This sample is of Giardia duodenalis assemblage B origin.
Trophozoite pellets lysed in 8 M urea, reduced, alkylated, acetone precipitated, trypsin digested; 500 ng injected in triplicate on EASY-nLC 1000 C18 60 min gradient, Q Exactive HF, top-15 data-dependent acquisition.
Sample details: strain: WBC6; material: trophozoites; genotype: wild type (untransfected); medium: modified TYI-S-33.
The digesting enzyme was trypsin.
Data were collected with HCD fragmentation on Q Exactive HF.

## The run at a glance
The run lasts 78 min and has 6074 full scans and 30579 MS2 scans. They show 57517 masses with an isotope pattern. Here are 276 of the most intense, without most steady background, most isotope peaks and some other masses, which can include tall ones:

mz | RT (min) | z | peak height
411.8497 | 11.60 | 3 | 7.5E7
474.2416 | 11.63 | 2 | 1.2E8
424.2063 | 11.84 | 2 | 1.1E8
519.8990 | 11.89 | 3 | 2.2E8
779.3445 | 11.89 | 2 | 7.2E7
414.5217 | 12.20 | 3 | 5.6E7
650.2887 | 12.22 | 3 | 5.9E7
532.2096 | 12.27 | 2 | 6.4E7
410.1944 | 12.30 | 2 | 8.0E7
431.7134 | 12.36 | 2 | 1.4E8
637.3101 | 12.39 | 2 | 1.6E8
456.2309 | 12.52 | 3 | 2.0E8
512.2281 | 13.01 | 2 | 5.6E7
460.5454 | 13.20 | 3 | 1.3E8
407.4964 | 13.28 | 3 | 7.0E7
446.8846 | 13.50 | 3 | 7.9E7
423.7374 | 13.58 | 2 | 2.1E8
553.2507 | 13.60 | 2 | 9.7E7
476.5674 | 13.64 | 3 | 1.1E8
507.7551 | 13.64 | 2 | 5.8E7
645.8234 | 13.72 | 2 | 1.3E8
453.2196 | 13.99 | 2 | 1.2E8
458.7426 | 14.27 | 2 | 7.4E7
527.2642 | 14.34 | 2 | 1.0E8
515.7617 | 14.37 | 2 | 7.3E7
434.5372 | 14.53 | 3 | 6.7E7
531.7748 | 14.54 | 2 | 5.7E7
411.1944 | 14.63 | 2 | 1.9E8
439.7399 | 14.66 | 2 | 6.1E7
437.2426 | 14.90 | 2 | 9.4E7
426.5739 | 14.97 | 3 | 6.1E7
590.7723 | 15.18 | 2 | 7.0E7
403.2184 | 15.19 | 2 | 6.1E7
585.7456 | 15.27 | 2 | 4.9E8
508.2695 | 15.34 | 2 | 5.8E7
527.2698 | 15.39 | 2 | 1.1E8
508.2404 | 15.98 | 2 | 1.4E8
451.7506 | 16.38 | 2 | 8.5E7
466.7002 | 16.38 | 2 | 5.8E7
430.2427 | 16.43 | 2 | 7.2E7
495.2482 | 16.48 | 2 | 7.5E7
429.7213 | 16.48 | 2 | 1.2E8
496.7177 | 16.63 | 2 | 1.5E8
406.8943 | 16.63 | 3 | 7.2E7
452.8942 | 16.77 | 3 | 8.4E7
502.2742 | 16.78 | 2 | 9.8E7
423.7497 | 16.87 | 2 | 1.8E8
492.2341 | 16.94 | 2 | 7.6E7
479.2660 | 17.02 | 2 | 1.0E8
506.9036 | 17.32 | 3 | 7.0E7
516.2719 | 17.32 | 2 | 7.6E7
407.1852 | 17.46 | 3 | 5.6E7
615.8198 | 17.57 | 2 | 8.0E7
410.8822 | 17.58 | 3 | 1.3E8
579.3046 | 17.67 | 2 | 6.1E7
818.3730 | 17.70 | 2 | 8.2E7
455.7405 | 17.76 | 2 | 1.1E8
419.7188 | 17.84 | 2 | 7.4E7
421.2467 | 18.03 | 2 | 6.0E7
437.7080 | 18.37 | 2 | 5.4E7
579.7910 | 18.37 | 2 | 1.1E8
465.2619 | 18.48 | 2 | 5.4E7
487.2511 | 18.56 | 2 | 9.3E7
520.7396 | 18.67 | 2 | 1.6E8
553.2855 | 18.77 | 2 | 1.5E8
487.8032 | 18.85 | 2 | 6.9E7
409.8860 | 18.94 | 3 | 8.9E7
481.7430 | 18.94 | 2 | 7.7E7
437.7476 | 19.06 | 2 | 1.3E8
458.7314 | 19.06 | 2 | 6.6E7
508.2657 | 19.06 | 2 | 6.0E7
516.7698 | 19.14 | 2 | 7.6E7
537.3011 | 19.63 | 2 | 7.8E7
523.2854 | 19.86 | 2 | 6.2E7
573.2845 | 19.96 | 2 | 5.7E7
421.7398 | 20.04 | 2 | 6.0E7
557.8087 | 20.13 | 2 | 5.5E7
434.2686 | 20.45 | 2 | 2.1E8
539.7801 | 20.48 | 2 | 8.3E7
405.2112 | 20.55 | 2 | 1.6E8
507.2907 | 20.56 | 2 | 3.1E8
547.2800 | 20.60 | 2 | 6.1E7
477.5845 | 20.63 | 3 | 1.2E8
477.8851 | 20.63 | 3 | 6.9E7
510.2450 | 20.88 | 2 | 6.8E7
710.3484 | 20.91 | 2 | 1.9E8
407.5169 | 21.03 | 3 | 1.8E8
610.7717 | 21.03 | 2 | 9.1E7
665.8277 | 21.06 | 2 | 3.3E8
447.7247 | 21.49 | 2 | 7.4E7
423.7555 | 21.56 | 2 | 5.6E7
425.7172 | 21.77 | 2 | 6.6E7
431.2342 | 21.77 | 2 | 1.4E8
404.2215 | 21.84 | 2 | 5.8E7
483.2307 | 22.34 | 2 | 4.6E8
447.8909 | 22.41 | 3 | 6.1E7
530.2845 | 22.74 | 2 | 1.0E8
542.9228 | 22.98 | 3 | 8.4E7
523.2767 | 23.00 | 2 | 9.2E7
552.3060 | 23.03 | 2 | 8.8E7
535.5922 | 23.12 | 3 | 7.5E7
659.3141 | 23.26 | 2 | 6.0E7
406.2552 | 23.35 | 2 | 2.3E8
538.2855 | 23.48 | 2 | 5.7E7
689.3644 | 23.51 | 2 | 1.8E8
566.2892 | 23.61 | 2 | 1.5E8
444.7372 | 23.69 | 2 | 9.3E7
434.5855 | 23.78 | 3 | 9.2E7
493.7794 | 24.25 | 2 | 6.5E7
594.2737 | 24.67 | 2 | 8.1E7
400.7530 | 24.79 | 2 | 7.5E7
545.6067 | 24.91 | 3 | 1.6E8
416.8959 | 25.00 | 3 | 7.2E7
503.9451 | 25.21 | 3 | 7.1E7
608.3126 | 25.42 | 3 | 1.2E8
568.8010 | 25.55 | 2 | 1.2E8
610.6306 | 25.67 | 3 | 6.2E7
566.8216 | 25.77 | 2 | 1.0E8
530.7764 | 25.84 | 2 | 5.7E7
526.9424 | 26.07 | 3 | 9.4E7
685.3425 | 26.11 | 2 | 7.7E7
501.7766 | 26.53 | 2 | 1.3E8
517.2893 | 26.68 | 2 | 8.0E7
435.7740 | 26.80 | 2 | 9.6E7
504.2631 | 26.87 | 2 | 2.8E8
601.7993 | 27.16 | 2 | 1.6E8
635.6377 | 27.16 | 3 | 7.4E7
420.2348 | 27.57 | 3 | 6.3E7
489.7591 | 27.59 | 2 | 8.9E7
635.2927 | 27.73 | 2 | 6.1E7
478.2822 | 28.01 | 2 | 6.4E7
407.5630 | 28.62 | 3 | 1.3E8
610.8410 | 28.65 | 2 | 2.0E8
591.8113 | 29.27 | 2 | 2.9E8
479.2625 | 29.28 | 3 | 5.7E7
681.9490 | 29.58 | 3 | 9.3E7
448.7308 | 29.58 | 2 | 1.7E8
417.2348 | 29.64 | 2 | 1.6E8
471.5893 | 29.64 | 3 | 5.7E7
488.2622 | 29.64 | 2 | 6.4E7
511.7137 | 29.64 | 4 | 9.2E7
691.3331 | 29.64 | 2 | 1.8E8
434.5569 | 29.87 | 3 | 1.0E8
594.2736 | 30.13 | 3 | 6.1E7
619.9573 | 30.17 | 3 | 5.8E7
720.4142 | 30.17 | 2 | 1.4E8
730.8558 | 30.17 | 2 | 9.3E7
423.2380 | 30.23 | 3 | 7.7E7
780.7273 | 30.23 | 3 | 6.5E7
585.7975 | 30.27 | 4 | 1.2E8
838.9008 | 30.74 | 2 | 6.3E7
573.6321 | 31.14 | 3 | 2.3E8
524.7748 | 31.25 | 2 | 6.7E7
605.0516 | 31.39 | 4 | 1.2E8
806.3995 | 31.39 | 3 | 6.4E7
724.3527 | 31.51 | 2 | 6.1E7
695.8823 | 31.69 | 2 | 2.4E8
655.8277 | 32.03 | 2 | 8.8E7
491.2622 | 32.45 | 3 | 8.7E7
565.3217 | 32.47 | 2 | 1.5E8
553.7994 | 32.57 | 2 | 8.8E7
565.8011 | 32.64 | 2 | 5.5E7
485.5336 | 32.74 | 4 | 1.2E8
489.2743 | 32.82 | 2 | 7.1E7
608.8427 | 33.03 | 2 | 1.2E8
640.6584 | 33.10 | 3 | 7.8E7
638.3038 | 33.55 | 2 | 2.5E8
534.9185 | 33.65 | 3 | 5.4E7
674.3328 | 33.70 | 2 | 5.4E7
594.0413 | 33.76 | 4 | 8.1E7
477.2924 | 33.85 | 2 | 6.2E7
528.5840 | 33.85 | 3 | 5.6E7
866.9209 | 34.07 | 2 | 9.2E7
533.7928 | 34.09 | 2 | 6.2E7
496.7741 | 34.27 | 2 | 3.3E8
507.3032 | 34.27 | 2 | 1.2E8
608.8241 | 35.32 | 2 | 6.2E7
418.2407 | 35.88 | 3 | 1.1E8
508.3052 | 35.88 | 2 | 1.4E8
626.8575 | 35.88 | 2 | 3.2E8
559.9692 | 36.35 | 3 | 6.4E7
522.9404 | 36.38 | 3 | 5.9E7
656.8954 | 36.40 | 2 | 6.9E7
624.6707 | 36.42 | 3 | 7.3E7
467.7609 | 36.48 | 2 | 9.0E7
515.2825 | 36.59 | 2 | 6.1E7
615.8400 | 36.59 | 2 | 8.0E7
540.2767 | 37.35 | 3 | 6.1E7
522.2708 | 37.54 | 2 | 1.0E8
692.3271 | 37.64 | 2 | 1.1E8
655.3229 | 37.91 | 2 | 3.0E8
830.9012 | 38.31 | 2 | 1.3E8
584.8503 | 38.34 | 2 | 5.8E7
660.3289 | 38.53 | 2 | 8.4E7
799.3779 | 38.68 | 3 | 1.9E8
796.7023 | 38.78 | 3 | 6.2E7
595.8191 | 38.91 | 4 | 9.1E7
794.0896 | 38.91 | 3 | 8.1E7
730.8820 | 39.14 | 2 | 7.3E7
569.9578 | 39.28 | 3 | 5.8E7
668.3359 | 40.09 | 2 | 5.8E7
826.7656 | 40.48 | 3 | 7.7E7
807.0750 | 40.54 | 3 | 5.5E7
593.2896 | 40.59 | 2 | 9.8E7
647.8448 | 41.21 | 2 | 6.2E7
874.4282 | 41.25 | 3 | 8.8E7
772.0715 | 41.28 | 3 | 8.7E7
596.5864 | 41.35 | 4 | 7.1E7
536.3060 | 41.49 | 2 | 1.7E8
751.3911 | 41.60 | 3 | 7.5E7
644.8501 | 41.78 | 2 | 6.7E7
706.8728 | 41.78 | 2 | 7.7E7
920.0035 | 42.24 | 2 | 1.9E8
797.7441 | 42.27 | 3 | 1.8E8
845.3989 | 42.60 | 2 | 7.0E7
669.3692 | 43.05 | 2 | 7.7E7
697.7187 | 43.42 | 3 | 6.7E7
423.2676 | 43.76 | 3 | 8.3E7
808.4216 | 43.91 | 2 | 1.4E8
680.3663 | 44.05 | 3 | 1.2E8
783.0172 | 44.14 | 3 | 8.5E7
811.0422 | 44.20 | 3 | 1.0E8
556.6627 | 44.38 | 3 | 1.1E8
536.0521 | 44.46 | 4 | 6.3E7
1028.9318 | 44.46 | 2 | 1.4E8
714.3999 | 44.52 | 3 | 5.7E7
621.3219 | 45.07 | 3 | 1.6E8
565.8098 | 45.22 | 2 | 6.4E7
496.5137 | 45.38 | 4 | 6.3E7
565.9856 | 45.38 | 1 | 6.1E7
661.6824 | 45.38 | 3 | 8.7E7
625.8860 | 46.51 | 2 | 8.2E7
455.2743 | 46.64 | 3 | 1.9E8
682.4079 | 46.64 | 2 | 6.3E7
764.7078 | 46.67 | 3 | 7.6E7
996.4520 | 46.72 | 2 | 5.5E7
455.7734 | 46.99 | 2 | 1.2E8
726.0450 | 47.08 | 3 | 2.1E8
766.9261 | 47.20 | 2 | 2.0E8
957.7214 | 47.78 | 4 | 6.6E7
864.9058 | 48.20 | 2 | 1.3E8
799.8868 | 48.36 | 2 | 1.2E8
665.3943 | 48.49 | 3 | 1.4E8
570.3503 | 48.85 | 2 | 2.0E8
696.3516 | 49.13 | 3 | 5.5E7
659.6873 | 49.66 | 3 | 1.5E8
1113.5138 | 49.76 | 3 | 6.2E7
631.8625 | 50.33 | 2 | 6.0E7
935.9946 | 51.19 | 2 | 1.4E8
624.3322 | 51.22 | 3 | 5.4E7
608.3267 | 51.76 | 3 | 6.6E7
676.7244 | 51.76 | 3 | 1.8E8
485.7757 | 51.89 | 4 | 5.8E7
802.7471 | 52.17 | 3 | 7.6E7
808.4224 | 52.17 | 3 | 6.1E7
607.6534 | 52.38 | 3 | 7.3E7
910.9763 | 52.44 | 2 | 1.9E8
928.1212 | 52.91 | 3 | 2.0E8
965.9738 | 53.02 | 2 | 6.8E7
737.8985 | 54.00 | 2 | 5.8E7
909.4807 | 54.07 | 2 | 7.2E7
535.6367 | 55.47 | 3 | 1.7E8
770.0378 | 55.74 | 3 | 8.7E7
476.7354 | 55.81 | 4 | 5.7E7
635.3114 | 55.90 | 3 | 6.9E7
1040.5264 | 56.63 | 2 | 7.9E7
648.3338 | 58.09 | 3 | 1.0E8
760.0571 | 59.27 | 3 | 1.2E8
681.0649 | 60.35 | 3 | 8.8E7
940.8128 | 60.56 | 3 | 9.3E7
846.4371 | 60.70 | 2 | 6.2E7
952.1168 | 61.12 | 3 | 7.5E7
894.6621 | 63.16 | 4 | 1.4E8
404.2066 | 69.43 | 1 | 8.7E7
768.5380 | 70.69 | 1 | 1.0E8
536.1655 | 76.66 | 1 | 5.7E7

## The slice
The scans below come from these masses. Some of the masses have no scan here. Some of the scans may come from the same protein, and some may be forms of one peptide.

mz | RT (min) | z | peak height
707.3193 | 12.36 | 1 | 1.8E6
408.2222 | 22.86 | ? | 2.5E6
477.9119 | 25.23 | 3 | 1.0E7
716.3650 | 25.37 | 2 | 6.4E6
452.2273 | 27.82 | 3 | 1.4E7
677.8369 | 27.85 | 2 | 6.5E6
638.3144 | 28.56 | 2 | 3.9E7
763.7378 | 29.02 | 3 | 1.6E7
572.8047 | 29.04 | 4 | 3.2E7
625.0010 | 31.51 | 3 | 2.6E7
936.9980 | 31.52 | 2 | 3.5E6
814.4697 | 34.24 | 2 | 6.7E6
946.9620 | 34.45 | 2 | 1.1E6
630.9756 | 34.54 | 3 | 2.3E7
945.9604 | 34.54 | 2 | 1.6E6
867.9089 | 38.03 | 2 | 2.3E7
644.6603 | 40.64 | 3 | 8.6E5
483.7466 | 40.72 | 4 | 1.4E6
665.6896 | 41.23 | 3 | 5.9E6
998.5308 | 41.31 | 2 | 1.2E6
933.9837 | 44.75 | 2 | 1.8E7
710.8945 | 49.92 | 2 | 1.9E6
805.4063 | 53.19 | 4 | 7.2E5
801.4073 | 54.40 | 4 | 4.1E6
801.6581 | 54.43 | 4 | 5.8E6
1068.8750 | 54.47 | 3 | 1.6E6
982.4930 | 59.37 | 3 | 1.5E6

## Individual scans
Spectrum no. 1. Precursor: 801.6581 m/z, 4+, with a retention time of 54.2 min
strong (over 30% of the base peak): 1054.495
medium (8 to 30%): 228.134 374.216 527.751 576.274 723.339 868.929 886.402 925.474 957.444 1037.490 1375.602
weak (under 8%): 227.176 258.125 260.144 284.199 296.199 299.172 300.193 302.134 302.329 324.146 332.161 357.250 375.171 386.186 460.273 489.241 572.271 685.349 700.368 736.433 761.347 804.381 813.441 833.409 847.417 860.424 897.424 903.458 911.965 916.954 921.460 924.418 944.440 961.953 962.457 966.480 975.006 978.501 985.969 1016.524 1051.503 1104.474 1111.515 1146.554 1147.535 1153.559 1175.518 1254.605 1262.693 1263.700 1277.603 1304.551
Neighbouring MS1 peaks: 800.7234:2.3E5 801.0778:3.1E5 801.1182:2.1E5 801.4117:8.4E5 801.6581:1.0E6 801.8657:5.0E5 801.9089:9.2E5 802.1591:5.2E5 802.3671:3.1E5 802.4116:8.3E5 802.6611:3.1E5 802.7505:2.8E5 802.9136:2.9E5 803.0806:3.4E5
Matches:
  MKDIASDYLGNKVTEAIVTVPAYFSDAQR isolated at M+1: 99%
Protein: Cytosolic HSP70 (QR46_4664, A0A132NNL3)
Fragment matches:
mz,ion
260.144,b2
284.199,internal-AIV
300.193,internal-VTV
302.134,internal-TEA
332.161,internal-PAY
374.216,y3
375.171,b3
489.241,y4
527.751,y9++
576.274,y5
723.339,y6
761.347,b7
833.409,b15++
860.424,b16-NH3++
868.929,b16++
886.402,y7
916.954,b17-NH3++
924.418,b8
925.474,b17++
957.444,y8
966.480,b18-NH3++
975.006,b18++
1016.524,b19-H2O++
1037.490,b9
1054.495,y9
1153.559,y10
1254.605,y11

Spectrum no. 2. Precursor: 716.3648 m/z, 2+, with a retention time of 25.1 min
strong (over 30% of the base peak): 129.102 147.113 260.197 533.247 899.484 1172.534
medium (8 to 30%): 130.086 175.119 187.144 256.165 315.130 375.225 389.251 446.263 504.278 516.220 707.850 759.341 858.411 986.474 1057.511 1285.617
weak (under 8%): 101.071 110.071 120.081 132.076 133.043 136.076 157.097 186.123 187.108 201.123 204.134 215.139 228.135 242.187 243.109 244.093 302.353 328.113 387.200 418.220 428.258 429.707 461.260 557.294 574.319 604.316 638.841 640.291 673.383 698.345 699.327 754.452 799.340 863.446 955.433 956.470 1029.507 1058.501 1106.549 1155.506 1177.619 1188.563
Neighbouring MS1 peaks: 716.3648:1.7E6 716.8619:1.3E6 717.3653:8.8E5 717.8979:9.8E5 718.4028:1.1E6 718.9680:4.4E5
Matches:
  RFNDPEVQADLK: 99%
Protein: Cytosolic HSP70 (QR46_4664, A0A132NNL3)
Fragment matches:
mz,ion
101.071,Q immonium
120.081,F immonium
129.102,y1-H2O
130.086,y1-NH3
147.113,y1
228.135,internal-VQ
242.187,y2-H2O
260.197,y2
315.130,internal-QAD
375.225,y3
418.220,b3
429.707,b7++
446.263,y4
516.220,b4-NH3
533.247,b4
557.294,y5-NH3
574.319,y5
640.291,internal-PEVQAD
673.383,y6
707.850,precursor-NH3++
759.341,b6
858.411,b7
899.484,y8
986.474,b8
1029.507,a9
1057.511,b9
1155.506,b10-NH3
1172.534,b10
1285.617,b11

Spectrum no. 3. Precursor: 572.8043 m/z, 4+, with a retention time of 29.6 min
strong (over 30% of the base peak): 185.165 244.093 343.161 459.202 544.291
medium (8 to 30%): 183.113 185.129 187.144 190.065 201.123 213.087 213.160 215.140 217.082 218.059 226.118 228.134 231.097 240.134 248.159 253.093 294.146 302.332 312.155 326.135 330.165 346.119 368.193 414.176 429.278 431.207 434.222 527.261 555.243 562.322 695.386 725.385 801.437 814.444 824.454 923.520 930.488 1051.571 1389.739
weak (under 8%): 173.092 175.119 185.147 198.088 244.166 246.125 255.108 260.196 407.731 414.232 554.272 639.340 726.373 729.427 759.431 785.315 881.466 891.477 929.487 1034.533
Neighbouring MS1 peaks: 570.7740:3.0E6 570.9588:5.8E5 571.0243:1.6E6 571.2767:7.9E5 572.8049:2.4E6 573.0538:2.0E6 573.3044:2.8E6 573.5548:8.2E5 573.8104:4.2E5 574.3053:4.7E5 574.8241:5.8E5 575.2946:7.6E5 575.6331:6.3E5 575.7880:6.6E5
Matches:
  VIC[+57.0215]GPDEKPQIQVVYKGETK: 99%
Protein: Cytosolic HSP70 (QR46_4664, A0A132NNL3)
Fragment matches:
mz,ion
185.165,a2
213.160,b2
248.159,y2
434.222,y4
527.261,b5
562.322,y5
639.340,y17+++
695.386,y12++
725.385,y6
759.431,y13++
824.454,y7
881.466,y15++
923.520,y8
1034.533,y9-NH3
1051.571,y9

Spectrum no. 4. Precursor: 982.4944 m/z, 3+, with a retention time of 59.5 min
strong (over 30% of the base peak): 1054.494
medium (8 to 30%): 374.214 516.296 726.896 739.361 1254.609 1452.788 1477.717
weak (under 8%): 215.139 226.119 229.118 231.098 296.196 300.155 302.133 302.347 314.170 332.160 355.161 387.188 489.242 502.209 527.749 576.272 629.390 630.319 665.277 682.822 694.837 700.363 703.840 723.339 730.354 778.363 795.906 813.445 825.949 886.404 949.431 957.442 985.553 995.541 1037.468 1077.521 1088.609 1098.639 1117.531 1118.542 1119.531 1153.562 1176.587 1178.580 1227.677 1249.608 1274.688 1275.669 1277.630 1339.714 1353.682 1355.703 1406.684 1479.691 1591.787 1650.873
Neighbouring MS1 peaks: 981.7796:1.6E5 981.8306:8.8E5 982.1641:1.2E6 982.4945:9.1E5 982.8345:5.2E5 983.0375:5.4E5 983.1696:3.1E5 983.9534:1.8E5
Matches:
  DIASDYLGNKVTEAIVTVPAYFSDAQR isolated at M+2: 99%
Protein: Cytosolic HSP70 (QR46_4664, A0A132NNL3)
Fragment matches:
mz,ion
229.118,b2
231.098,internal-TE
300.155,b3
302.133,internal-TEA
314.170,internal-EAI
332.160,internal-PAY
374.214,y3
387.188,b4
489.242,y4
502.209,b5
527.749,y9++
576.272,y5
630.319,b12-H2O++
665.277,b6
694.837,b13-H2O++
703.840,b13++
723.339,y6
730.354,b14-H2O++
739.361,b14++
778.363,b7
795.906,b15++
886.404,y7
949.431,b9
957.442,y8
1037.468,y9-NH3
1054.494,y9
1077.521,b10
1153.562,y10
1176.587,b11
1254.609,y11
1277.630,b12
1353.682,y12
1406.684,b13
1477.717,b14

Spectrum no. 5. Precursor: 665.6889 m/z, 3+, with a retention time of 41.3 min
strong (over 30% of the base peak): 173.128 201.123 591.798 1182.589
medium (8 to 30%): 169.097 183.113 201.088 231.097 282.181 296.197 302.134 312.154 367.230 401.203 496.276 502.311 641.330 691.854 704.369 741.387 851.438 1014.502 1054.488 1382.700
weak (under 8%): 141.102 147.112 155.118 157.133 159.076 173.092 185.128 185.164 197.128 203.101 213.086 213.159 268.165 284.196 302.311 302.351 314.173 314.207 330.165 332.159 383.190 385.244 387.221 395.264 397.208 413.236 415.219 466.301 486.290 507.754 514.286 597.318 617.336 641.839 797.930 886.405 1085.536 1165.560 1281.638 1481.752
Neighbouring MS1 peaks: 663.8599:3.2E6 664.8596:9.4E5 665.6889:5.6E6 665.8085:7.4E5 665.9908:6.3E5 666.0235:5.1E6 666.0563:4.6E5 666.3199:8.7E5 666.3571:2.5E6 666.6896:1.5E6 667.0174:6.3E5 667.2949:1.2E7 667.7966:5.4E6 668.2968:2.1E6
Matches:
  VTEAIVTVPAYFSDAQRK: 99%
Protein: Cytosolic HSP70 (QR46_4664, A0A132NNL3)
Fragment matches:
mz,ion
141.102,internal-PA-CO
147.112,y1
157.133,internal-AI-CO
169.097,internal-PA
173.092,internal-EA-CO
173.128,a2
183.113,b2-H2O
185.128,internal-AI
185.164,internal-IV-CO
197.128,internal-VP
201.088,internal-EA
201.123,b2
203.101,internal-TE-CO
213.086,internal-TE-H2O
213.159,internal-IV
231.097,internal-TE
268.165,internal-VPA
284.196,internal-AIV
296.197,internal-IVT-H2O
302.134,internal-TEA
312.154,b3-H2O
314.173,internal-EAI
314.207,internal-IVT
330.165,b3
332.159,internal-PAY
383.190,b4-H2O
385.244,internal-AIVT
401.203,b4
413.236,internal-EAIV
415.219,internal-TEAI
486.290,a5
496.276,b5-H2O
502.311,y4
507.754,y8++
514.286,b5
591.798,y10++
617.336,y5
641.330,y11++
691.854,y12++
704.369,y6
741.387,y13++
797.930,y14++
851.438,y7
1014.502,y8
1085.536,y9
1165.560,y10-NH3
1182.589,y10
1382.700,y12
1481.752,y13

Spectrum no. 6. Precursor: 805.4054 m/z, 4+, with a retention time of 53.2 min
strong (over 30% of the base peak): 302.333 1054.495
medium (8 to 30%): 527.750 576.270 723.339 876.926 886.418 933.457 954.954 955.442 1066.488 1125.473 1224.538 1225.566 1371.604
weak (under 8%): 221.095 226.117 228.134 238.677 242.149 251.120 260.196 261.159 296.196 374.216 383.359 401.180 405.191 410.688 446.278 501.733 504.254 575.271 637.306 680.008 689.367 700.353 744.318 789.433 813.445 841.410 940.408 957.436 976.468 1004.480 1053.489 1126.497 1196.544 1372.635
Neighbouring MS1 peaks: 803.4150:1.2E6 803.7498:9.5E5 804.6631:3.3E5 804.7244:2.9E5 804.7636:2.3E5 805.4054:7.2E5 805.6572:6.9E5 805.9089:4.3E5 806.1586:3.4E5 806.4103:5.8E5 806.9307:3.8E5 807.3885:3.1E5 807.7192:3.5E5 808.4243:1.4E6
Matches:
  M[+15.9949]KDIASDYLGNKVTEAIVTVPAYFSDAQR: 99%
Protein: Cytosolic HSP70 (QR46_4664, A0A132NNL3)
Fragment matches:
mz,ion
374.216,y3
504.254,b4
527.750,y9++
576.270,y5
689.367,b19+++
723.339,y6
841.410,b15++
876.926,b16++
886.418,y7
933.457,b17++
940.408,b8
957.436,y8
1053.489,b9
1054.495,y9
1224.538,b11

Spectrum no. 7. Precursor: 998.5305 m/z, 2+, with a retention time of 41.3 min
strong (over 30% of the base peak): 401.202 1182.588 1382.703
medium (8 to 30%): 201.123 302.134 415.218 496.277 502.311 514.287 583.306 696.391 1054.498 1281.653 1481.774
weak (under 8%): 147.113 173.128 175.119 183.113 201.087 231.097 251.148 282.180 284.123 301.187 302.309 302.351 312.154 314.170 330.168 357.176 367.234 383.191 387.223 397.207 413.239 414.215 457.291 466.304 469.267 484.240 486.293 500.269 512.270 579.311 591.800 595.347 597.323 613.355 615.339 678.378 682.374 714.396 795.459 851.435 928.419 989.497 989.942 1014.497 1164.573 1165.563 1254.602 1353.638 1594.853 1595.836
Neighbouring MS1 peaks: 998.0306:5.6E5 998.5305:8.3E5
Matches:
  VTEAIVTVPAYFSDAQRK isolated at M+1: 99%
Protein: Cytosolic HSP70 (QR46_4664, A0A132NNL3)
Fragment matches:
mz,ion
147.113,y1
173.128,a2
183.113,b2-H2O
201.087,internal-EA
201.123,b2
231.097,internal-TE
284.123,internal-TEA-H2O
302.134,internal-TEA
312.154,b3-H2O
314.170,internal-EAI
330.168,b3
383.191,b4-H2O
401.202,b4
413.239,internal-EAIV
415.218,internal-TEAI
486.293,a5
496.277,b5-H2O
502.311,y4
514.287,b5
591.800,y10++
595.347,b6-H2O
613.355,b6
696.391,b7-H2O
714.396,b7
795.459,b8-H2O
851.435,y7
1014.497,y8
1164.573,y10-H2O
1165.563,y10-NH3
1182.588,y10
1281.653,y11
1382.703,y12
1481.774,y13
1594.853,y14

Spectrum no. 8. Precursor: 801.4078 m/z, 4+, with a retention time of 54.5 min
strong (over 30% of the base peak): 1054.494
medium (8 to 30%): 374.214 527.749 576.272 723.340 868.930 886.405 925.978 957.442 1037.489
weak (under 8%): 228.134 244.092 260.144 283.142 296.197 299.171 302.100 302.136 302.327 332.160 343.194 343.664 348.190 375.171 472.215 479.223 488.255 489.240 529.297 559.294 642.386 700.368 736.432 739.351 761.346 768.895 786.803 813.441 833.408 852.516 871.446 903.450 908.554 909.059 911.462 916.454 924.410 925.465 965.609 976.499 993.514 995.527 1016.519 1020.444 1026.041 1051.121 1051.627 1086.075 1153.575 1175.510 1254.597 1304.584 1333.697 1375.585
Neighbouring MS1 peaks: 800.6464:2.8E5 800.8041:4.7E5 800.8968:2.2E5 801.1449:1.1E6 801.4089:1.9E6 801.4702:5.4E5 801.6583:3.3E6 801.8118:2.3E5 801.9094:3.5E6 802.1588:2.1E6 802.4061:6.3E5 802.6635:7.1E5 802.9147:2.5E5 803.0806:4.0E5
Compared with scan 6, the neutral mass is about 15.99 Da lighter. Shared peaks include scan 6's y3, y5, y6, y7, y8, y9 and y9++. Moved by the same mass, divided by the ion's charge: that scan's b4 to 488.255, b8 to 924.410, b9 to 1037.489, b15++ to 833.408, b16++ to 868.930.
Matches:
  MKDIASDYLGNKVTEAIVTVPAYFSDAQR: 99%
Protein: Cytosolic HSP70 (QR46_4664, A0A132NNL3)
Fragment matches:
mz,ion
260.144,b2
302.136,internal-TEA
332.160,internal-PAY
374.214,y3
375.171,b3
472.215,y4-NH3
479.223,y8++
488.255,b4
489.240,y4
527.749,y9++
559.294,b5
576.272,y5
723.340,y6
761.346,b7
768.895,b14++
833.408,b15++
868.930,b16++
886.405,y7
916.454,b17-H2O++
924.410,b8
925.465,b17++
957.442,y8
1016.519,b19-H2O++
1037.489,b9
1054.494,y9
1153.575,y10
1254.597,y11

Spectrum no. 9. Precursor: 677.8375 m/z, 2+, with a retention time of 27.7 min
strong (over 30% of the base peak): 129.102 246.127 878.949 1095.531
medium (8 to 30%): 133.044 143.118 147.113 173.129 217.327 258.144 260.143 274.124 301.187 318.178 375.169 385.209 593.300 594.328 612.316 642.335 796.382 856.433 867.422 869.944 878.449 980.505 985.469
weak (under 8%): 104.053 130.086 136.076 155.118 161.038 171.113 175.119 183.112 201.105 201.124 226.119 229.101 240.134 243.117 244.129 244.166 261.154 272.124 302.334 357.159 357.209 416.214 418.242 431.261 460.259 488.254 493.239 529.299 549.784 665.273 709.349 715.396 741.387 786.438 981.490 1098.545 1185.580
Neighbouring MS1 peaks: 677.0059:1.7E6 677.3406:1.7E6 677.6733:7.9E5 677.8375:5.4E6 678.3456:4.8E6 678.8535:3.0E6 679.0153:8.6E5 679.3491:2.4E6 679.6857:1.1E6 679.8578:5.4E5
Against scan 8, this peptide measures about 1847.94 Da lighter. The peaks in common include that scan's b2, b3 and b4.
Matches:
  MKDIASDYLGNK: 99%
Protein: Cytosolic HSP70 (QR46_4664, A0A132NNL3)
Fragment matches:
mz,ion
104.053,M immonium
129.102,y1-H2O
130.086,y1-NH3
136.076,Y immonium
147.113,y1
243.117,b2-NH3
244.129,y2-NH3
260.143,b2
261.154,y2
318.178,y3
357.159,b3-H2O
375.169,b3
431.261,y4
460.259,a4
488.254,b4
594.328,y5
612.316,y11++
709.349,y6
796.382,y7
867.422,y8
980.505,y9
1095.531,y10
Probable co-eluting peptide: GISIEDVSHTAAR, 2+, precursor 678.35. Ions: b2 171.113, y1 175.119, b3 258.144, y4 418.242, y6 642.335, y8 856.433, y9 985.469, y11 1185.580

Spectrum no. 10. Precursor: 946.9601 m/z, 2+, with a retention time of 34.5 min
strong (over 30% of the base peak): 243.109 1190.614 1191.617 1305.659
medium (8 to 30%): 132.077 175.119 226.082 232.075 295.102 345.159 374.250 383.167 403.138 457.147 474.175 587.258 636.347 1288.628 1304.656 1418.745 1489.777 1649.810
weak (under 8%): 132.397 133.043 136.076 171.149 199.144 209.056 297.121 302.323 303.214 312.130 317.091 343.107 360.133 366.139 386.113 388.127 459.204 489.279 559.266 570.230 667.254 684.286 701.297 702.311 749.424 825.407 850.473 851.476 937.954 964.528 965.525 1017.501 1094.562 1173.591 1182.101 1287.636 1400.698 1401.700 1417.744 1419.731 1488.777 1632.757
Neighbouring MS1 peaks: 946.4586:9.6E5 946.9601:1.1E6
Matches:
  NQC[+57.0215]ALNPENTIFDAKR isolated at M+2: 60%
  NQC[+57.0215]ALN[+0.9840]PENTIFDAKR isolated at M+1: 20%
  NQC[+57.0215]ALNPEN[+0.9840]TIFDAKR isolated at M+1: 15%
Deamidation and a 13C precursor both add about 1 Da.
Protein: Cytosolic HSP70 (QR46_4664, A0A132NNL3)
Fragment matches, assuming the first:
mz,ion
133.043,C(cam) immonium
175.119,y1
226.082,b2-NH3
232.075,internal-C[+57.0215]A
243.109,b2
303.214,y2
345.159,internal-C[+57.0215]AL
360.133,internal-QC[+57.0215]A
374.250,y3
386.113,b3-NH3
403.138,b3
457.147,b4-NH3
459.204,internal-C[+57.0215]ALN
474.175,b4
489.279,y4
559.266,a5
570.230,b5-NH3
587.258,b5
636.347,y5
701.297,b6
749.424,y6
850.473,y7
851.476,y7 iso1
964.528,y8
965.525,y8 iso1
1173.591,y10-NH3
1190.614,y10
1191.617,y10 iso1
1287.636,y11-NH3
1304.656,y11
1305.659,y11 iso1
1417.744,y12
1418.745,y12 iso1
1488.777,y13
1489.777,y13 iso1

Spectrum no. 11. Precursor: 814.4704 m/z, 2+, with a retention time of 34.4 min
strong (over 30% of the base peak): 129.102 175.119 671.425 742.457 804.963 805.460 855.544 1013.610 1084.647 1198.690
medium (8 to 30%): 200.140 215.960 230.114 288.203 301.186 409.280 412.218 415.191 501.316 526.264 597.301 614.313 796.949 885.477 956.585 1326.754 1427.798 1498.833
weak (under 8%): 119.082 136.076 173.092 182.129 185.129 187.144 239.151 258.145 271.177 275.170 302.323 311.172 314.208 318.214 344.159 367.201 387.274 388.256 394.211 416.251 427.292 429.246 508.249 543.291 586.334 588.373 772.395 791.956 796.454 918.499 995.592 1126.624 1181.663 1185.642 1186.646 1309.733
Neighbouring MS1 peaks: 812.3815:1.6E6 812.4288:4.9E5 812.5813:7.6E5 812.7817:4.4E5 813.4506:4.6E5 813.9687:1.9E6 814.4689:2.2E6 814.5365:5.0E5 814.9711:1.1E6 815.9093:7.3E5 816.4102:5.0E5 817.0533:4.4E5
Matches:
  KATQNAGTIAGLNVLR isolated at M+1: 99%
Protein: Cytosolic HSP70 (QR46_4664, A0A132NNL3)
Fragment matches:
mz,ion
173.092,internal-AT
175.119,y1
182.129,b2-H2O
185.129,internal-IA
200.140,b2
230.114,internal-TQ
271.177,y2-NH3
288.203,y2
301.186,b3
344.159,internal-TQN
387.274,y3
412.218,b4-NH3
415.191,internal-ATQN
429.246,b4
501.316,y4
526.264,b5-NH3
543.291,b5
597.301,b6-NH3
671.425,y6
742.457,y7
772.395,b8
804.963,precursor-H2O++
805.460,precursor-NH3++
855.544,y8
885.477,b9
956.585,y9
995.592,y10-H2O
1013.610,y10
1084.647,y11
1126.624,b12
1181.663,y12-NH3
1198.690,y12
1309.733,y13-NH3
1326.754,y13
1427.798,y14
1498.833,y15

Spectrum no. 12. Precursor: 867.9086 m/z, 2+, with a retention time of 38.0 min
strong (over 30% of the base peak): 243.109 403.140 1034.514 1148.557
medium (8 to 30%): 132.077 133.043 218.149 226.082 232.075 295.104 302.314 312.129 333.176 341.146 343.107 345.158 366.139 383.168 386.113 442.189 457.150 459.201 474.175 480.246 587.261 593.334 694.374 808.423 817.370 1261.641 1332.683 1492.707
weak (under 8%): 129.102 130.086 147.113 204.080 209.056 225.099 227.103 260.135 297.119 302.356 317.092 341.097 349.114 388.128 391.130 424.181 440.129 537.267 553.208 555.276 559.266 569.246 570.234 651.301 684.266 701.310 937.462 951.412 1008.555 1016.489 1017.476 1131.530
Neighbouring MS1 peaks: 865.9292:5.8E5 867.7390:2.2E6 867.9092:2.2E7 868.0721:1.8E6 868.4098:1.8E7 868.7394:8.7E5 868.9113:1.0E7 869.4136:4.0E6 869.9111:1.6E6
Matches:
  NQC[+57.0215]ALNPENTIFDAK: 99%
Protein: Cytosolic HSP70 (QR46_4664, A0A132NNL3)
Fragment matches:
mz,ion
129.102,y1-H2O
130.086,y1-NH3
133.043,C(cam) immonium
147.113,y1
204.080,internal-C[+57.0215]A-CO
218.149,y2
225.099,b2-H2O
226.082,b2-NH3
227.103,internal-PE
232.075,internal-C[+57.0215]A
243.109,b2
333.176,y3
341.146,internal-NPE
345.158,internal-C[+57.0215]AL
386.113,b3-NH3
403.140,b3
457.150,b4-NH3
459.201,internal-C[+57.0215]ALN
474.175,b4
480.246,y4
555.276,internal-PENTI
559.266,a5
569.246,b5-H2O
570.234,b5-NH3
587.261,b5
593.334,y5
694.374,y6
701.310,b6
808.423,y7
937.462,y8
1017.476,y9-NH3
1034.514,y9
1131.530,y10-NH3
1148.557,y10
1261.641,y11
1332.683,y12
1492.707,y13

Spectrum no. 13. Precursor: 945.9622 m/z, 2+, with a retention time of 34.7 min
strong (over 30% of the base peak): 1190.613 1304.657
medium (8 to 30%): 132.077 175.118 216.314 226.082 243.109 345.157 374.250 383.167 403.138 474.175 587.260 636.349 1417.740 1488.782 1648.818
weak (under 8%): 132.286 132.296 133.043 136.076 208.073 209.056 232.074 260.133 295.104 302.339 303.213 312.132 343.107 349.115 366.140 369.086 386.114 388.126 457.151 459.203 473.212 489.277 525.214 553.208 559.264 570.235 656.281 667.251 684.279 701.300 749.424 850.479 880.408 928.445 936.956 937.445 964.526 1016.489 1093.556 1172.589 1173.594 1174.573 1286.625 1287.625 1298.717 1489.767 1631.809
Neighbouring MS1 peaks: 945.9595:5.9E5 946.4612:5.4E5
Compared with scan 12, this peptide measures about 156.11 Da heavier. The peaks in common include scan 12's b2, b3, b4, b5 and b6. Moved by the same mass: scan 12's y1 to 303.213 (y2 here), y2 to 374.250 (y3 here), y3 to 489.277 (y4 here), y4 to 636.349 (y5 here), y5 to 749.424 (y6 here).
Matches:
  NQC[+57.0215]ALNPENTIFDAKR: 99%
Protein: Cytosolic HSP70 (QR46_4664, A0A132NNL3)
Fragment matches:
mz,ion
133.043,C(cam) immonium
175.118,y1
226.082,b2-NH3
232.074,internal-C[+57.0215]A
243.109,b2
303.213,y2
345.157,internal-C[+57.0215]AL
374.250,y3
386.114,b3-NH3
403.138,b3
457.151,b4-NH3
459.203,internal-C[+57.0215]ALN
474.175,b4
489.277,y4
559.264,a5
570.235,b5-NH3
587.260,b5
636.349,y5
684.279,b6-NH3
701.300,b6
749.424,y6
850.479,y7
936.956,precursor-H2O++
937.445,precursor-NH3++
964.526,y8
1093.556,y9
1173.594,y10-NH3
1190.613,y10
1287.625,y11-NH3
1304.657,y11
1417.740,y12
1488.782,y13
1648.818,y14

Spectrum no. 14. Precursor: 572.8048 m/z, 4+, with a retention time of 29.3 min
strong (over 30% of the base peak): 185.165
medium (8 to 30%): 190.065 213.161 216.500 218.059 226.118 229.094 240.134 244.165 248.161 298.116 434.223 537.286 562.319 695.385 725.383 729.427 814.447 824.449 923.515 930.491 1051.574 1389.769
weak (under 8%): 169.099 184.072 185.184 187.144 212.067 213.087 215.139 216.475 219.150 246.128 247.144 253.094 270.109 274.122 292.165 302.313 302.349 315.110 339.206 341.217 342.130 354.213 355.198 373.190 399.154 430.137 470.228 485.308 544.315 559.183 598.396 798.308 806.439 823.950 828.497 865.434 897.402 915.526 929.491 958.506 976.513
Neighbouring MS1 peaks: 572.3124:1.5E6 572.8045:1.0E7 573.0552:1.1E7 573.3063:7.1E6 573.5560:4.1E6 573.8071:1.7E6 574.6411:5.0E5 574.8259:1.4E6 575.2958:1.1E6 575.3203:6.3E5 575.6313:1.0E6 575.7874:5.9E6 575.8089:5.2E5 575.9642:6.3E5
Same precursor as scan 3 and at about the same time. Recurring here: that scan's y2, y4, y5, y6, y7, y8, y9 and y12++.
Matches:
  VIC[+57.0215]GPDEKPQIQVVYKGETK: 99%
Protein: Cytosolic HSP70 (QR46_4664, A0A132NNL3)
Fragment matches:
mz,ion
185.165,a2
190.065,internal-C[+57.0215]G-CO
213.087,internal-PD
213.161,b2
218.059,internal-C[+57.0215]G
226.118,internal-PQ
246.128,internal-IC[+57.0215]-CO
248.161,y2
270.109,internal-GPD
274.122,internal-IC[+57.0215]
292.165,internal-YK
315.110,internal-C[+57.0215]GP
341.217,internal-IQV
342.130,internal-PDE
354.213,internal-KPQ
355.198,internal-EKP
373.190,b3
430.137,internal-C[+57.0215]GPD
434.223,y4
544.315,y5-H2O
562.319,y5
695.385,y12++
725.383,y6
806.439,y7-H2O
823.950,y14++
824.449,y7
923.515,y8
958.506,y17++
1051.574,y9
1389.769,y12

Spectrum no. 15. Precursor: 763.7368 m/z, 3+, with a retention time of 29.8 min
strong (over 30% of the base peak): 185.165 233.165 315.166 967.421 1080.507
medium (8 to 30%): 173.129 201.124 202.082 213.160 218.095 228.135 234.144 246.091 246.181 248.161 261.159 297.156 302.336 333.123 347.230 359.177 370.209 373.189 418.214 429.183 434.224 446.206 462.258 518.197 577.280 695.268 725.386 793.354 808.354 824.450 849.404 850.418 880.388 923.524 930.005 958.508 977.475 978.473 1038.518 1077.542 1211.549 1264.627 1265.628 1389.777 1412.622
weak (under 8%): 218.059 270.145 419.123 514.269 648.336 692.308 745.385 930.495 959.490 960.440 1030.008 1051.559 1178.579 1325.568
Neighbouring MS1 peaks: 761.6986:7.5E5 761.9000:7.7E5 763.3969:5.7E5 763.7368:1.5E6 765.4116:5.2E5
Matches:
  VIC[+57.0215]GPDEKPQIQVVYKGETK isolated at M+1: 99%
Protein: Cytosolic HSP70 (QR46_4664, A0A132NNL3)
Fragment matches:
mz,ion
185.165,a2
213.160,b2
248.161,y2
297.156,internal-KGE-H2O
315.166,internal-KGE
370.209,internal-QIQ
373.189,b3
434.224,y4
462.258,y8++
725.386,y6
824.450,y7
923.524,y8
930.005,y16++
958.508,y17++
978.473,b9-H2O
1030.008,y18-NH3++
1038.518,y18++
1051.559,y9
1389.777,y12

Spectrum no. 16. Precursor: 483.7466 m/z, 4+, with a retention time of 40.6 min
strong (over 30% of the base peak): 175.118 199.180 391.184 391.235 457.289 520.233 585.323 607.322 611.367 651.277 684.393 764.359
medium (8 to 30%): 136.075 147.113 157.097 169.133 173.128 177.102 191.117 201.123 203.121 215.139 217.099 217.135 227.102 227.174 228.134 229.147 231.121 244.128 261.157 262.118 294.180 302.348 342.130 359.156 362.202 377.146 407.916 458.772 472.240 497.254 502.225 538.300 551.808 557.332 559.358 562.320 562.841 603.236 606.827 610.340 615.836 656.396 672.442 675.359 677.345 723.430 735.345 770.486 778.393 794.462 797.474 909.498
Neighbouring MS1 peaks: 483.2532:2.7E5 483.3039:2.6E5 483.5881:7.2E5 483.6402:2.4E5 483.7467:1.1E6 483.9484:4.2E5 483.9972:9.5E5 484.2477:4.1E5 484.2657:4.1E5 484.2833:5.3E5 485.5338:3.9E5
Matches:
  FNDPEVQADLKHFPFK: 99%
Protein: Cytosolic HSP70 (QR46_4664, A0A132NNL3)
Fragment matches:
mz,ion
147.113,y1
262.118,b2
294.180,y2
377.146,b3
391.235,y3
458.772,y7++
538.300,y4
551.808,y9++
603.236,b5
606.827,y10-H2O++
607.322,y10-NH3++
615.836,y10++
675.359,y5
Probable co-eluting peptide: KDDILVLMESER, 3+, precursor 483.25. Ions: y1 175.118, b2 244.128, b3 359.156, b4 472.240, y4 520.233, b5 585.323, y5 651.277, b6 684.393, y6 764.359, b7 797.474

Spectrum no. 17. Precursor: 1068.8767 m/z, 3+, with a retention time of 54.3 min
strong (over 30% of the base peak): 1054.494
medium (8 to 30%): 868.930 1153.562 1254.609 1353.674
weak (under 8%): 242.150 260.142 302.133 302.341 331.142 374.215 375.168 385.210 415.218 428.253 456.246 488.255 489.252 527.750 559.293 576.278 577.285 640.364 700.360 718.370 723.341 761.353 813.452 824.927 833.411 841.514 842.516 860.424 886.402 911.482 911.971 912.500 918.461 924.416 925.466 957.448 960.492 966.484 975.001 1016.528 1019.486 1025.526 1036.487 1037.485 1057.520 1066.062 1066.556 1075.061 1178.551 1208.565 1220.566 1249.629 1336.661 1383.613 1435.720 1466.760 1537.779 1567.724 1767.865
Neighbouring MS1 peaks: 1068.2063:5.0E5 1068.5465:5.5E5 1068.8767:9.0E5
Matches:
  MKDIASDYLGNKVTEAIVTVPAYFSDAQR isolated at M+2: 99%
Protein: Cytosolic HSP70 (QR46_4664, A0A132NNL3)
Fragment matches:
mz,ion
260.142,b2
302.133,internal-TEA
374.215,y3
375.168,b3
415.218,internal-TEAI
428.253,internal-KDIA
488.255,b4
527.750,y9++
559.293,b5
576.278,y5
577.285,y10++
718.370,b13++
723.341,y6
761.353,b7
824.927,y15-H2O++
833.411,b15++
860.424,b16-NH3++
868.930,b16++
886.402,y7
924.416,b8
925.466,b17++
957.448,y8
966.484,b18-NH3++
975.001,b18++
1016.528,b19-H2O++
1019.486,b9-H2O
1025.526,b19++
1036.487,y9-H2O
1037.485,b9
1054.494,y9
1066.062,b20-H2O++
1066.556,b20-NH3++
1075.061,b20++
1153.562,y10
1208.565,b11
1254.609,y11
1336.661,b12
1353.674,y12
1435.720,b13
1466.760,y13
1537.779,y14
1767.865,y16

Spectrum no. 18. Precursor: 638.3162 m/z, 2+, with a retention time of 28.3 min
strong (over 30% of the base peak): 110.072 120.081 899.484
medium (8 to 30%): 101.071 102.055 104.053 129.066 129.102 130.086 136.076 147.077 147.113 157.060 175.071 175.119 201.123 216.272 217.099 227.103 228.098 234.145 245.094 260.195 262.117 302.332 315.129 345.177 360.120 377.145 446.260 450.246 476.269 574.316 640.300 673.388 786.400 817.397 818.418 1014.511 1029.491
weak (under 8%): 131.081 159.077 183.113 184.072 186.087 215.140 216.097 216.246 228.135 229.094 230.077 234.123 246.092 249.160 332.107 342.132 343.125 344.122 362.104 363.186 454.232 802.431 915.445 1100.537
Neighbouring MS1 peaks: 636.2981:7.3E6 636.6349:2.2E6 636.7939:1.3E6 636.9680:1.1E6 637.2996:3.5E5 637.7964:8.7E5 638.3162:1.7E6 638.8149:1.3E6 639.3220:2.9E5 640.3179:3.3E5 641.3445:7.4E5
Against scan 2, this peptide measures about 156.10 Da lighter. Shared peaks include scan 2's y1, y2, y4, y5, y6 and y8. Moved by the same mass: scan 2's b3 to 262.117 (b2 here), b4 to 377.145 (b3 here).
Matches:
  FNDPEVQADLK: 99%
Protein: Cytosolic HSP70 (QR46_4664, A0A132NNL3)
Fragment matches:
mz,ion
101.071,Q immonium
102.055,E immonium
120.081,F immonium
129.102,y1-H2O
130.086,y1-NH3
147.113,y1
234.123,a2
245.094,b2-NH3
260.195,y2
262.117,b2
315.129,internal-QAD
342.132,internal-DPE
360.120,b3-NH3
377.145,b3
446.260,y4
450.246,y8++
454.232,internal-PEVQ
574.316,y5
673.388,y6
802.431,y7
899.484,y8
1014.511,y9

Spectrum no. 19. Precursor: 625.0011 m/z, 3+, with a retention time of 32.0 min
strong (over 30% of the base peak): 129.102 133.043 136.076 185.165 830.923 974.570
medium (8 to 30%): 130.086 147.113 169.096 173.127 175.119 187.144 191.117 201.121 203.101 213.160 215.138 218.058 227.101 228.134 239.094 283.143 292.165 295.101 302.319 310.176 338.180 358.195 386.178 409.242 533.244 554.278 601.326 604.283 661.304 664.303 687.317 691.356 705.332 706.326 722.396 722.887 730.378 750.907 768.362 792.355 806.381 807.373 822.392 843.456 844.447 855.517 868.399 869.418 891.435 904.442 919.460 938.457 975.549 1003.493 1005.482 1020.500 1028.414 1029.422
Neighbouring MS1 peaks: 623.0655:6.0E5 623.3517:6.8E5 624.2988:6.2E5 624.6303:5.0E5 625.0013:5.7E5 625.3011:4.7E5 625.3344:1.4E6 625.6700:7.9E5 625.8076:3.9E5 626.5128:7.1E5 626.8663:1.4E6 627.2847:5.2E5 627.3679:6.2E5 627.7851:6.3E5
Relative to scan 3, the neutral mass is about 415.21 Da lighter. Shared peaks include that scan's b2. Moved by the same mass: scan 3's y5 to 147.113 (y1 here), y6 to 310.176 (y2 here), y7 to 409.242 (y3 here).
Matches:
  VIC[+57.0215]GPDEKPQIQVVYK: 90%
Protein: Cytosolic HSP70 (QR46_4664, A0A132NNL3)
Fragment matches:
mz,ion
129.102,y1-H2O
130.086,y1-NH3
133.043,C(cam) immonium
136.076,Y immonium
147.113,y1
185.165,a2
213.160,b2
292.165,y2-H2O
310.176,y2
409.242,y3
722.396,y12++
750.907,y13++
830.923,y14++
974.570,y8

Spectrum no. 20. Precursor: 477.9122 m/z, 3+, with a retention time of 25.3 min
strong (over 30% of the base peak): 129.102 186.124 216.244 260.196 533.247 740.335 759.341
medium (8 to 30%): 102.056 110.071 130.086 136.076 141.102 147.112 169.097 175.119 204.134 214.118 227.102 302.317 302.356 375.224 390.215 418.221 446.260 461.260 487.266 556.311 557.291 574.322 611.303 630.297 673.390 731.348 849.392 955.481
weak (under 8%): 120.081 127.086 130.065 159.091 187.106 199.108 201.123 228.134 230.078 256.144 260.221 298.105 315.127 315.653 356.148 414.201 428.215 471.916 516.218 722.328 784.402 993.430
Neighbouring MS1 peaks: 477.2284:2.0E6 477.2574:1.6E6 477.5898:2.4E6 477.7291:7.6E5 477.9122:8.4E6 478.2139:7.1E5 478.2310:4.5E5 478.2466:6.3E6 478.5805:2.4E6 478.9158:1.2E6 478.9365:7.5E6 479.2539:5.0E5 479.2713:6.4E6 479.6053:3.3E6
Same neutral mass as scan 2, at another charge and at about the same time. Recurring here: that scan's b4, b6, y1, y2, y3, y4, y5 and y6.
Matches:
  RFNDPEVQADLK: 99%
Protein: Cytosolic HSP70 (QR46_4664, A0A132NNL3)
Fragment matches:
mz,ion
102.056,E immonium
120.081,F immonium
129.102,y1-H2O
130.086,y1-NH3
147.112,y1
199.108,internal-PE-CO
227.102,internal-PE
228.134,internal-VQ
230.078,internal-ND
260.196,y2
315.127,internal-QAD
315.653,b5++
375.224,y3
414.201,internal-VQAD
418.221,b3
428.215,internal-EVQA
446.260,y4
471.916,precursor-H2O+++
516.218,b4-NH3
533.247,b4
556.311,y5-H2O
557.291,y5-NH3
574.322,y5
630.297,b5
673.390,y6
731.348,a6
759.341,b6

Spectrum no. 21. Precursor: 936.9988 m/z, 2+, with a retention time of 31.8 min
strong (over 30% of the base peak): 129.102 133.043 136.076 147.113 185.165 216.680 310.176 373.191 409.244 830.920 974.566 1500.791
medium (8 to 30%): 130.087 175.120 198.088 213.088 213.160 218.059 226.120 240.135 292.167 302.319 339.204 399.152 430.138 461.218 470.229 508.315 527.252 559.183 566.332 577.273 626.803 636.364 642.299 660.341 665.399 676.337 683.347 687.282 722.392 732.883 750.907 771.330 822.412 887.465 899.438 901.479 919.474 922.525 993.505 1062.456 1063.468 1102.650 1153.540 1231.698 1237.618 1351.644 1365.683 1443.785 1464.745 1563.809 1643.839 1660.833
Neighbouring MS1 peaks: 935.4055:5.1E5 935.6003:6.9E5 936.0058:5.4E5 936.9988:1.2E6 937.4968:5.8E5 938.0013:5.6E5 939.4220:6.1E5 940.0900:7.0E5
The same neutral mass as scan 19, at another charge and at about the same time. Shared peaks include that scan's b2, y1, y2, y3, y8, y12++, y13++ and y14++.
Matches:
  VIC[+57.0215]GPDEKPQIQVVYK: 99%
Protein: Cytosolic HSP70 (QR46_4664, A0A132NNL3)
Fragment matches:
mz,ion
129.102,y1-H2O
130.087,y1-NH3
133.043,C(cam) immonium
136.076,Y immonium
147.113,y1
185.165,a2
213.088,internal-PD
213.160,b2
218.059,internal-C[+57.0215]G
226.120,internal-PQ
292.167,y2-H2O
310.176,y2
339.204,internal-PQI
373.191,b3
399.152,internal-GPDE
409.244,y3
430.138,internal-C[+57.0215]GPD
508.315,y4
566.332,internal-PQIQV
636.364,y5
642.299,b6
665.399,internal-PQIQVV
683.347,b12++
722.392,y12++
732.883,b13++
750.907,y13++
771.330,b7
822.412,y14-NH3++
830.920,y14++
887.465,y15++
899.438,b8
974.566,y8
1102.650,y9
1231.698,y10
1237.618,b11
1365.683,b12
1443.785,y12
1464.745,b13
1500.791,y13
1563.809,b14
1643.839,y14-NH3
1660.833,y14

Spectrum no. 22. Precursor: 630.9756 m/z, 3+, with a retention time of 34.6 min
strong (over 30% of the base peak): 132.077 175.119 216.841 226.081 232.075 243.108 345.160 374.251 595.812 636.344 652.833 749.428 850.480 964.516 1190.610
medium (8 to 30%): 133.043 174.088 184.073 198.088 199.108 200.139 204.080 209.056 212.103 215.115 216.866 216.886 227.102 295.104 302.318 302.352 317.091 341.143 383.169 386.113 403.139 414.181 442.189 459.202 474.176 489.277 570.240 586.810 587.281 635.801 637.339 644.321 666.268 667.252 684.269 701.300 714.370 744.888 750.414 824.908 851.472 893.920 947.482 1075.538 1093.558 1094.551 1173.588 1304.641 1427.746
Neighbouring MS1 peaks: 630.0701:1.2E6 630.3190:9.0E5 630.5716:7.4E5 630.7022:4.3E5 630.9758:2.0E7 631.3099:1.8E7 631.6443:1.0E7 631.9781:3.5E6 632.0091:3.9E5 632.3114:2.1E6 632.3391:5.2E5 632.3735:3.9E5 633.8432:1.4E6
The same neutral mass as scan 13, at another charge and at about the same time. Recurring here: scan 13's y4, y5, y6, y7, y8, y9, y10 and y11.
Matches:
  NQC[+57.0215]ALNPENTIFDAKR: 99%
Protein: Cytosolic HSP70 (QR46_4664, A0A132NNL3)
Fragment matches:
mz,ion
133.043,C(cam) immonium
175.119,y1
199.108,internal-PE-CO
200.139,internal-AK
204.080,internal-C[+57.0215]A-CO
212.103,internal-NP
215.115,a2
226.081,b2-NH3
227.102,internal-PE
232.075,internal-C[+57.0215]A
243.108,b2
341.143,internal-NPE
345.160,internal-C[+57.0215]AL
374.251,y3
386.113,b3-NH3
403.139,b3
442.189,internal-PENT
459.202,internal-C[+57.0215]ALN
474.176,b4
489.277,y4
570.240,b5-NH3
586.810,y10-H2O++
595.812,y10++
636.344,y5
644.321,y11-NH3++
652.833,y11++
684.269,b6-NH3
701.300,b6
744.888,y13++
749.428,y6
824.908,y14++
850.480,y7
947.482,y8-NH3
964.516,y8
1075.538,y9-H2O
1093.558,y9
1173.588,y10-NH3
1190.610,y10
1304.641,y11

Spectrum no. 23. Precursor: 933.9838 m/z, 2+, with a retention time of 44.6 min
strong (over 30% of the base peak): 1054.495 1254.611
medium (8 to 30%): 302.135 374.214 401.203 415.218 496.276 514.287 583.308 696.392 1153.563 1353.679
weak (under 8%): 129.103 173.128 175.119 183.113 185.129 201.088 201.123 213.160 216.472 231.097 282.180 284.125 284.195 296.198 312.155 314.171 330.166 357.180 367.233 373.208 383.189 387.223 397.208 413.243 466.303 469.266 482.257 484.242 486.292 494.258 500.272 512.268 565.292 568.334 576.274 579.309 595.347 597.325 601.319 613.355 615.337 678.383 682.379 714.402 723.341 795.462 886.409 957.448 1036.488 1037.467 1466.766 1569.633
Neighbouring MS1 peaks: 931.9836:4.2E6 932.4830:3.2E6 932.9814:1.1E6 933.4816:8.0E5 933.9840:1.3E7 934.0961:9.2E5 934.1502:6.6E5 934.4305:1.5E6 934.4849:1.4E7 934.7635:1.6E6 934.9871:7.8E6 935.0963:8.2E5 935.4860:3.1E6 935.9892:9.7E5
Against scan 5, this peptide measures about 128.09 Da lighter. Shared peaks include that scan's b2, b3, b4 and b5. Moved by the same mass: scan 5's y4 to 374.214 (y3 here), y6 to 576.274 (y5 here), y7 to 723.341 (y6 here), y8 to 886.409 (y7 here), y9 to 957.448 (y8 here).
Matches:
  VTEAIVTVPAYFSDAQR: 99%
Protein: Cytosolic HSP70 (QR46_4664, A0A132NNL3)
Fragment matches:
mz,ion
173.128,a2
175.119,y1
183.113,b2-H2O
185.129,internal-AI
201.088,internal-EA
201.123,b2
213.160,internal-IV
231.097,internal-TE
284.125,internal-TEA-H2O
284.195,internal-AIV
302.135,internal-TEA
312.155,b3-H2O
314.171,internal-EAI
330.166,b3
373.208,a4
374.214,y3
383.189,b4-H2O
401.203,b4
415.218,internal-TEAI
486.292,a5
496.276,b5-H2O
514.287,b5
576.274,y5
595.347,b6-H2O
613.355,b6
696.392,b7-H2O
714.402,b7
723.341,y6
795.462,b8-H2O
886.409,y7
957.448,y8
1036.488,y9-H2O
1037.467,y9-NH3
1054.495,y9
1153.563,y10
1254.611,y11
1353.679,y12
1466.766,y13

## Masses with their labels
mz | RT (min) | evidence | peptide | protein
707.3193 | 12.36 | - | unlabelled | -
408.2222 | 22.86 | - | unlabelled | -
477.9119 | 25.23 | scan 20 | RFNDPEVQADLK | Cytosolic HSP70 (A0A132NNL3)
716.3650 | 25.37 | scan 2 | RFNDPEVQADLK | Cytosolic HSP70 (A0A132NNL3)
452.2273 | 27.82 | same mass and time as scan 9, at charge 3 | MKDIASDYLGNK | Cytosolic HSP70 (A0A132NNL3)
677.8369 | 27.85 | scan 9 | MKDIASDYLGNK | Cytosolic HSP70 (A0A132NNL3)
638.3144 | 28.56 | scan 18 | FNDPEVQADLK | Cytosolic HSP70 (A0A132NNL3)
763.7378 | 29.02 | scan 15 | VIC[+57.0215]GPDEKPQIQVVYKGETK isolated at M+1 | Cytosolic HSP70 (A0A132NNL3)
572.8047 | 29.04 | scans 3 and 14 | VIC[+57.0215]GPDEKPQIQVVYKGETK | Cytosolic HSP70 (A0A132NNL3)
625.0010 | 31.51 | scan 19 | VIC[+57.0215]GPDEKPQIQVVYK | Cytosolic HSP70 (A0A132NNL3)
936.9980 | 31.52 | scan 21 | VIC[+57.0215]GPDEKPQIQVVYK | Cytosolic HSP70 (A0A132NNL3)
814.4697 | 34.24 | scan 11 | KATQNAGTIAGLNVLR isolated at M+1 | Cytosolic HSP70 (A0A132NNL3)
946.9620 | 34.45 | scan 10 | NQC[+57.0215]ALNPENTIFDAKR isolated at M+2 (uncertain) | Cytosolic HSP70 (A0A132NNL3)
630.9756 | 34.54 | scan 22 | NQC[+57.0215]ALNPENTIFDAKR | Cytosolic HSP70 (A0A132NNL3)
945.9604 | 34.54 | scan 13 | NQC[+57.0215]ALNPENTIFDAKR | Cytosolic HSP70 (A0A132NNL3)
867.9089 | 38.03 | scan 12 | NQC[+57.0215]ALNPENTIFDAK | Cytosolic HSP70 (A0A132NNL3)
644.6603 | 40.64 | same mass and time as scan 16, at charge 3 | FNDPEVQADLKHFPFK | Cytosolic HSP70 (A0A132NNL3)
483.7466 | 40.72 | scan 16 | FNDPEVQADLKHFPFK | Cytosolic HSP70 (A0A132NNL3)
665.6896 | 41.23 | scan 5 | VTEAIVTVPAYFSDAQRK | Cytosolic HSP70 (A0A132NNL3)
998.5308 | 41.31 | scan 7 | VTEAIVTVPAYFSDAQRK isolated at M+1 | Cytosolic HSP70 (A0A132NNL3)
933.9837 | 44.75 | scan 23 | VTEAIVTVPAYFSDAQR | Cytosolic HSP70 (A0A132NNL3)
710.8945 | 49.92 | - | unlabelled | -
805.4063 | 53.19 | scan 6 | M[+15.9949]KDIASDYLGNKVTEAIVTVPAYFSDAQR | Cytosolic HSP70 (A0A132NNL3)
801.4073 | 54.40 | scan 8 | MKDIASDYLGNKVTEAIVTVPAYFSDAQR | Cytosolic HSP70 (A0A132NNL3)
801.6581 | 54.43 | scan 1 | MKDIASDYLGNKVTEAIVTVPAYFSDAQR isolated at M+1 | Cytosolic HSP70 (A0A132NNL3)
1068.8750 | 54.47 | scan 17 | MKDIASDYLGNKVTEAIVTVPAYFSDAQR isolated at M+2 | Cytosolic HSP70 (A0A132NNL3)
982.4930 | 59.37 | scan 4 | DIASDYLGNKVTEAIVTVPAYFSDAQR isolated at M+2 | Cytosolic HSP70 (A0A132NNL3)

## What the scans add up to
- Scans 1, 2, 3, 4, 5, 6, 7, 8, 9, 10, 11, 12, 13, 14, 15, 16, 17, 18, 19, 20, 21, 22 and 23: 13 peptides of Cytosolic HSP70 (QR46_4664, A0A132NNL3). These scans cover residues 78-93, 98-134 and 149-193 of its 685 residues.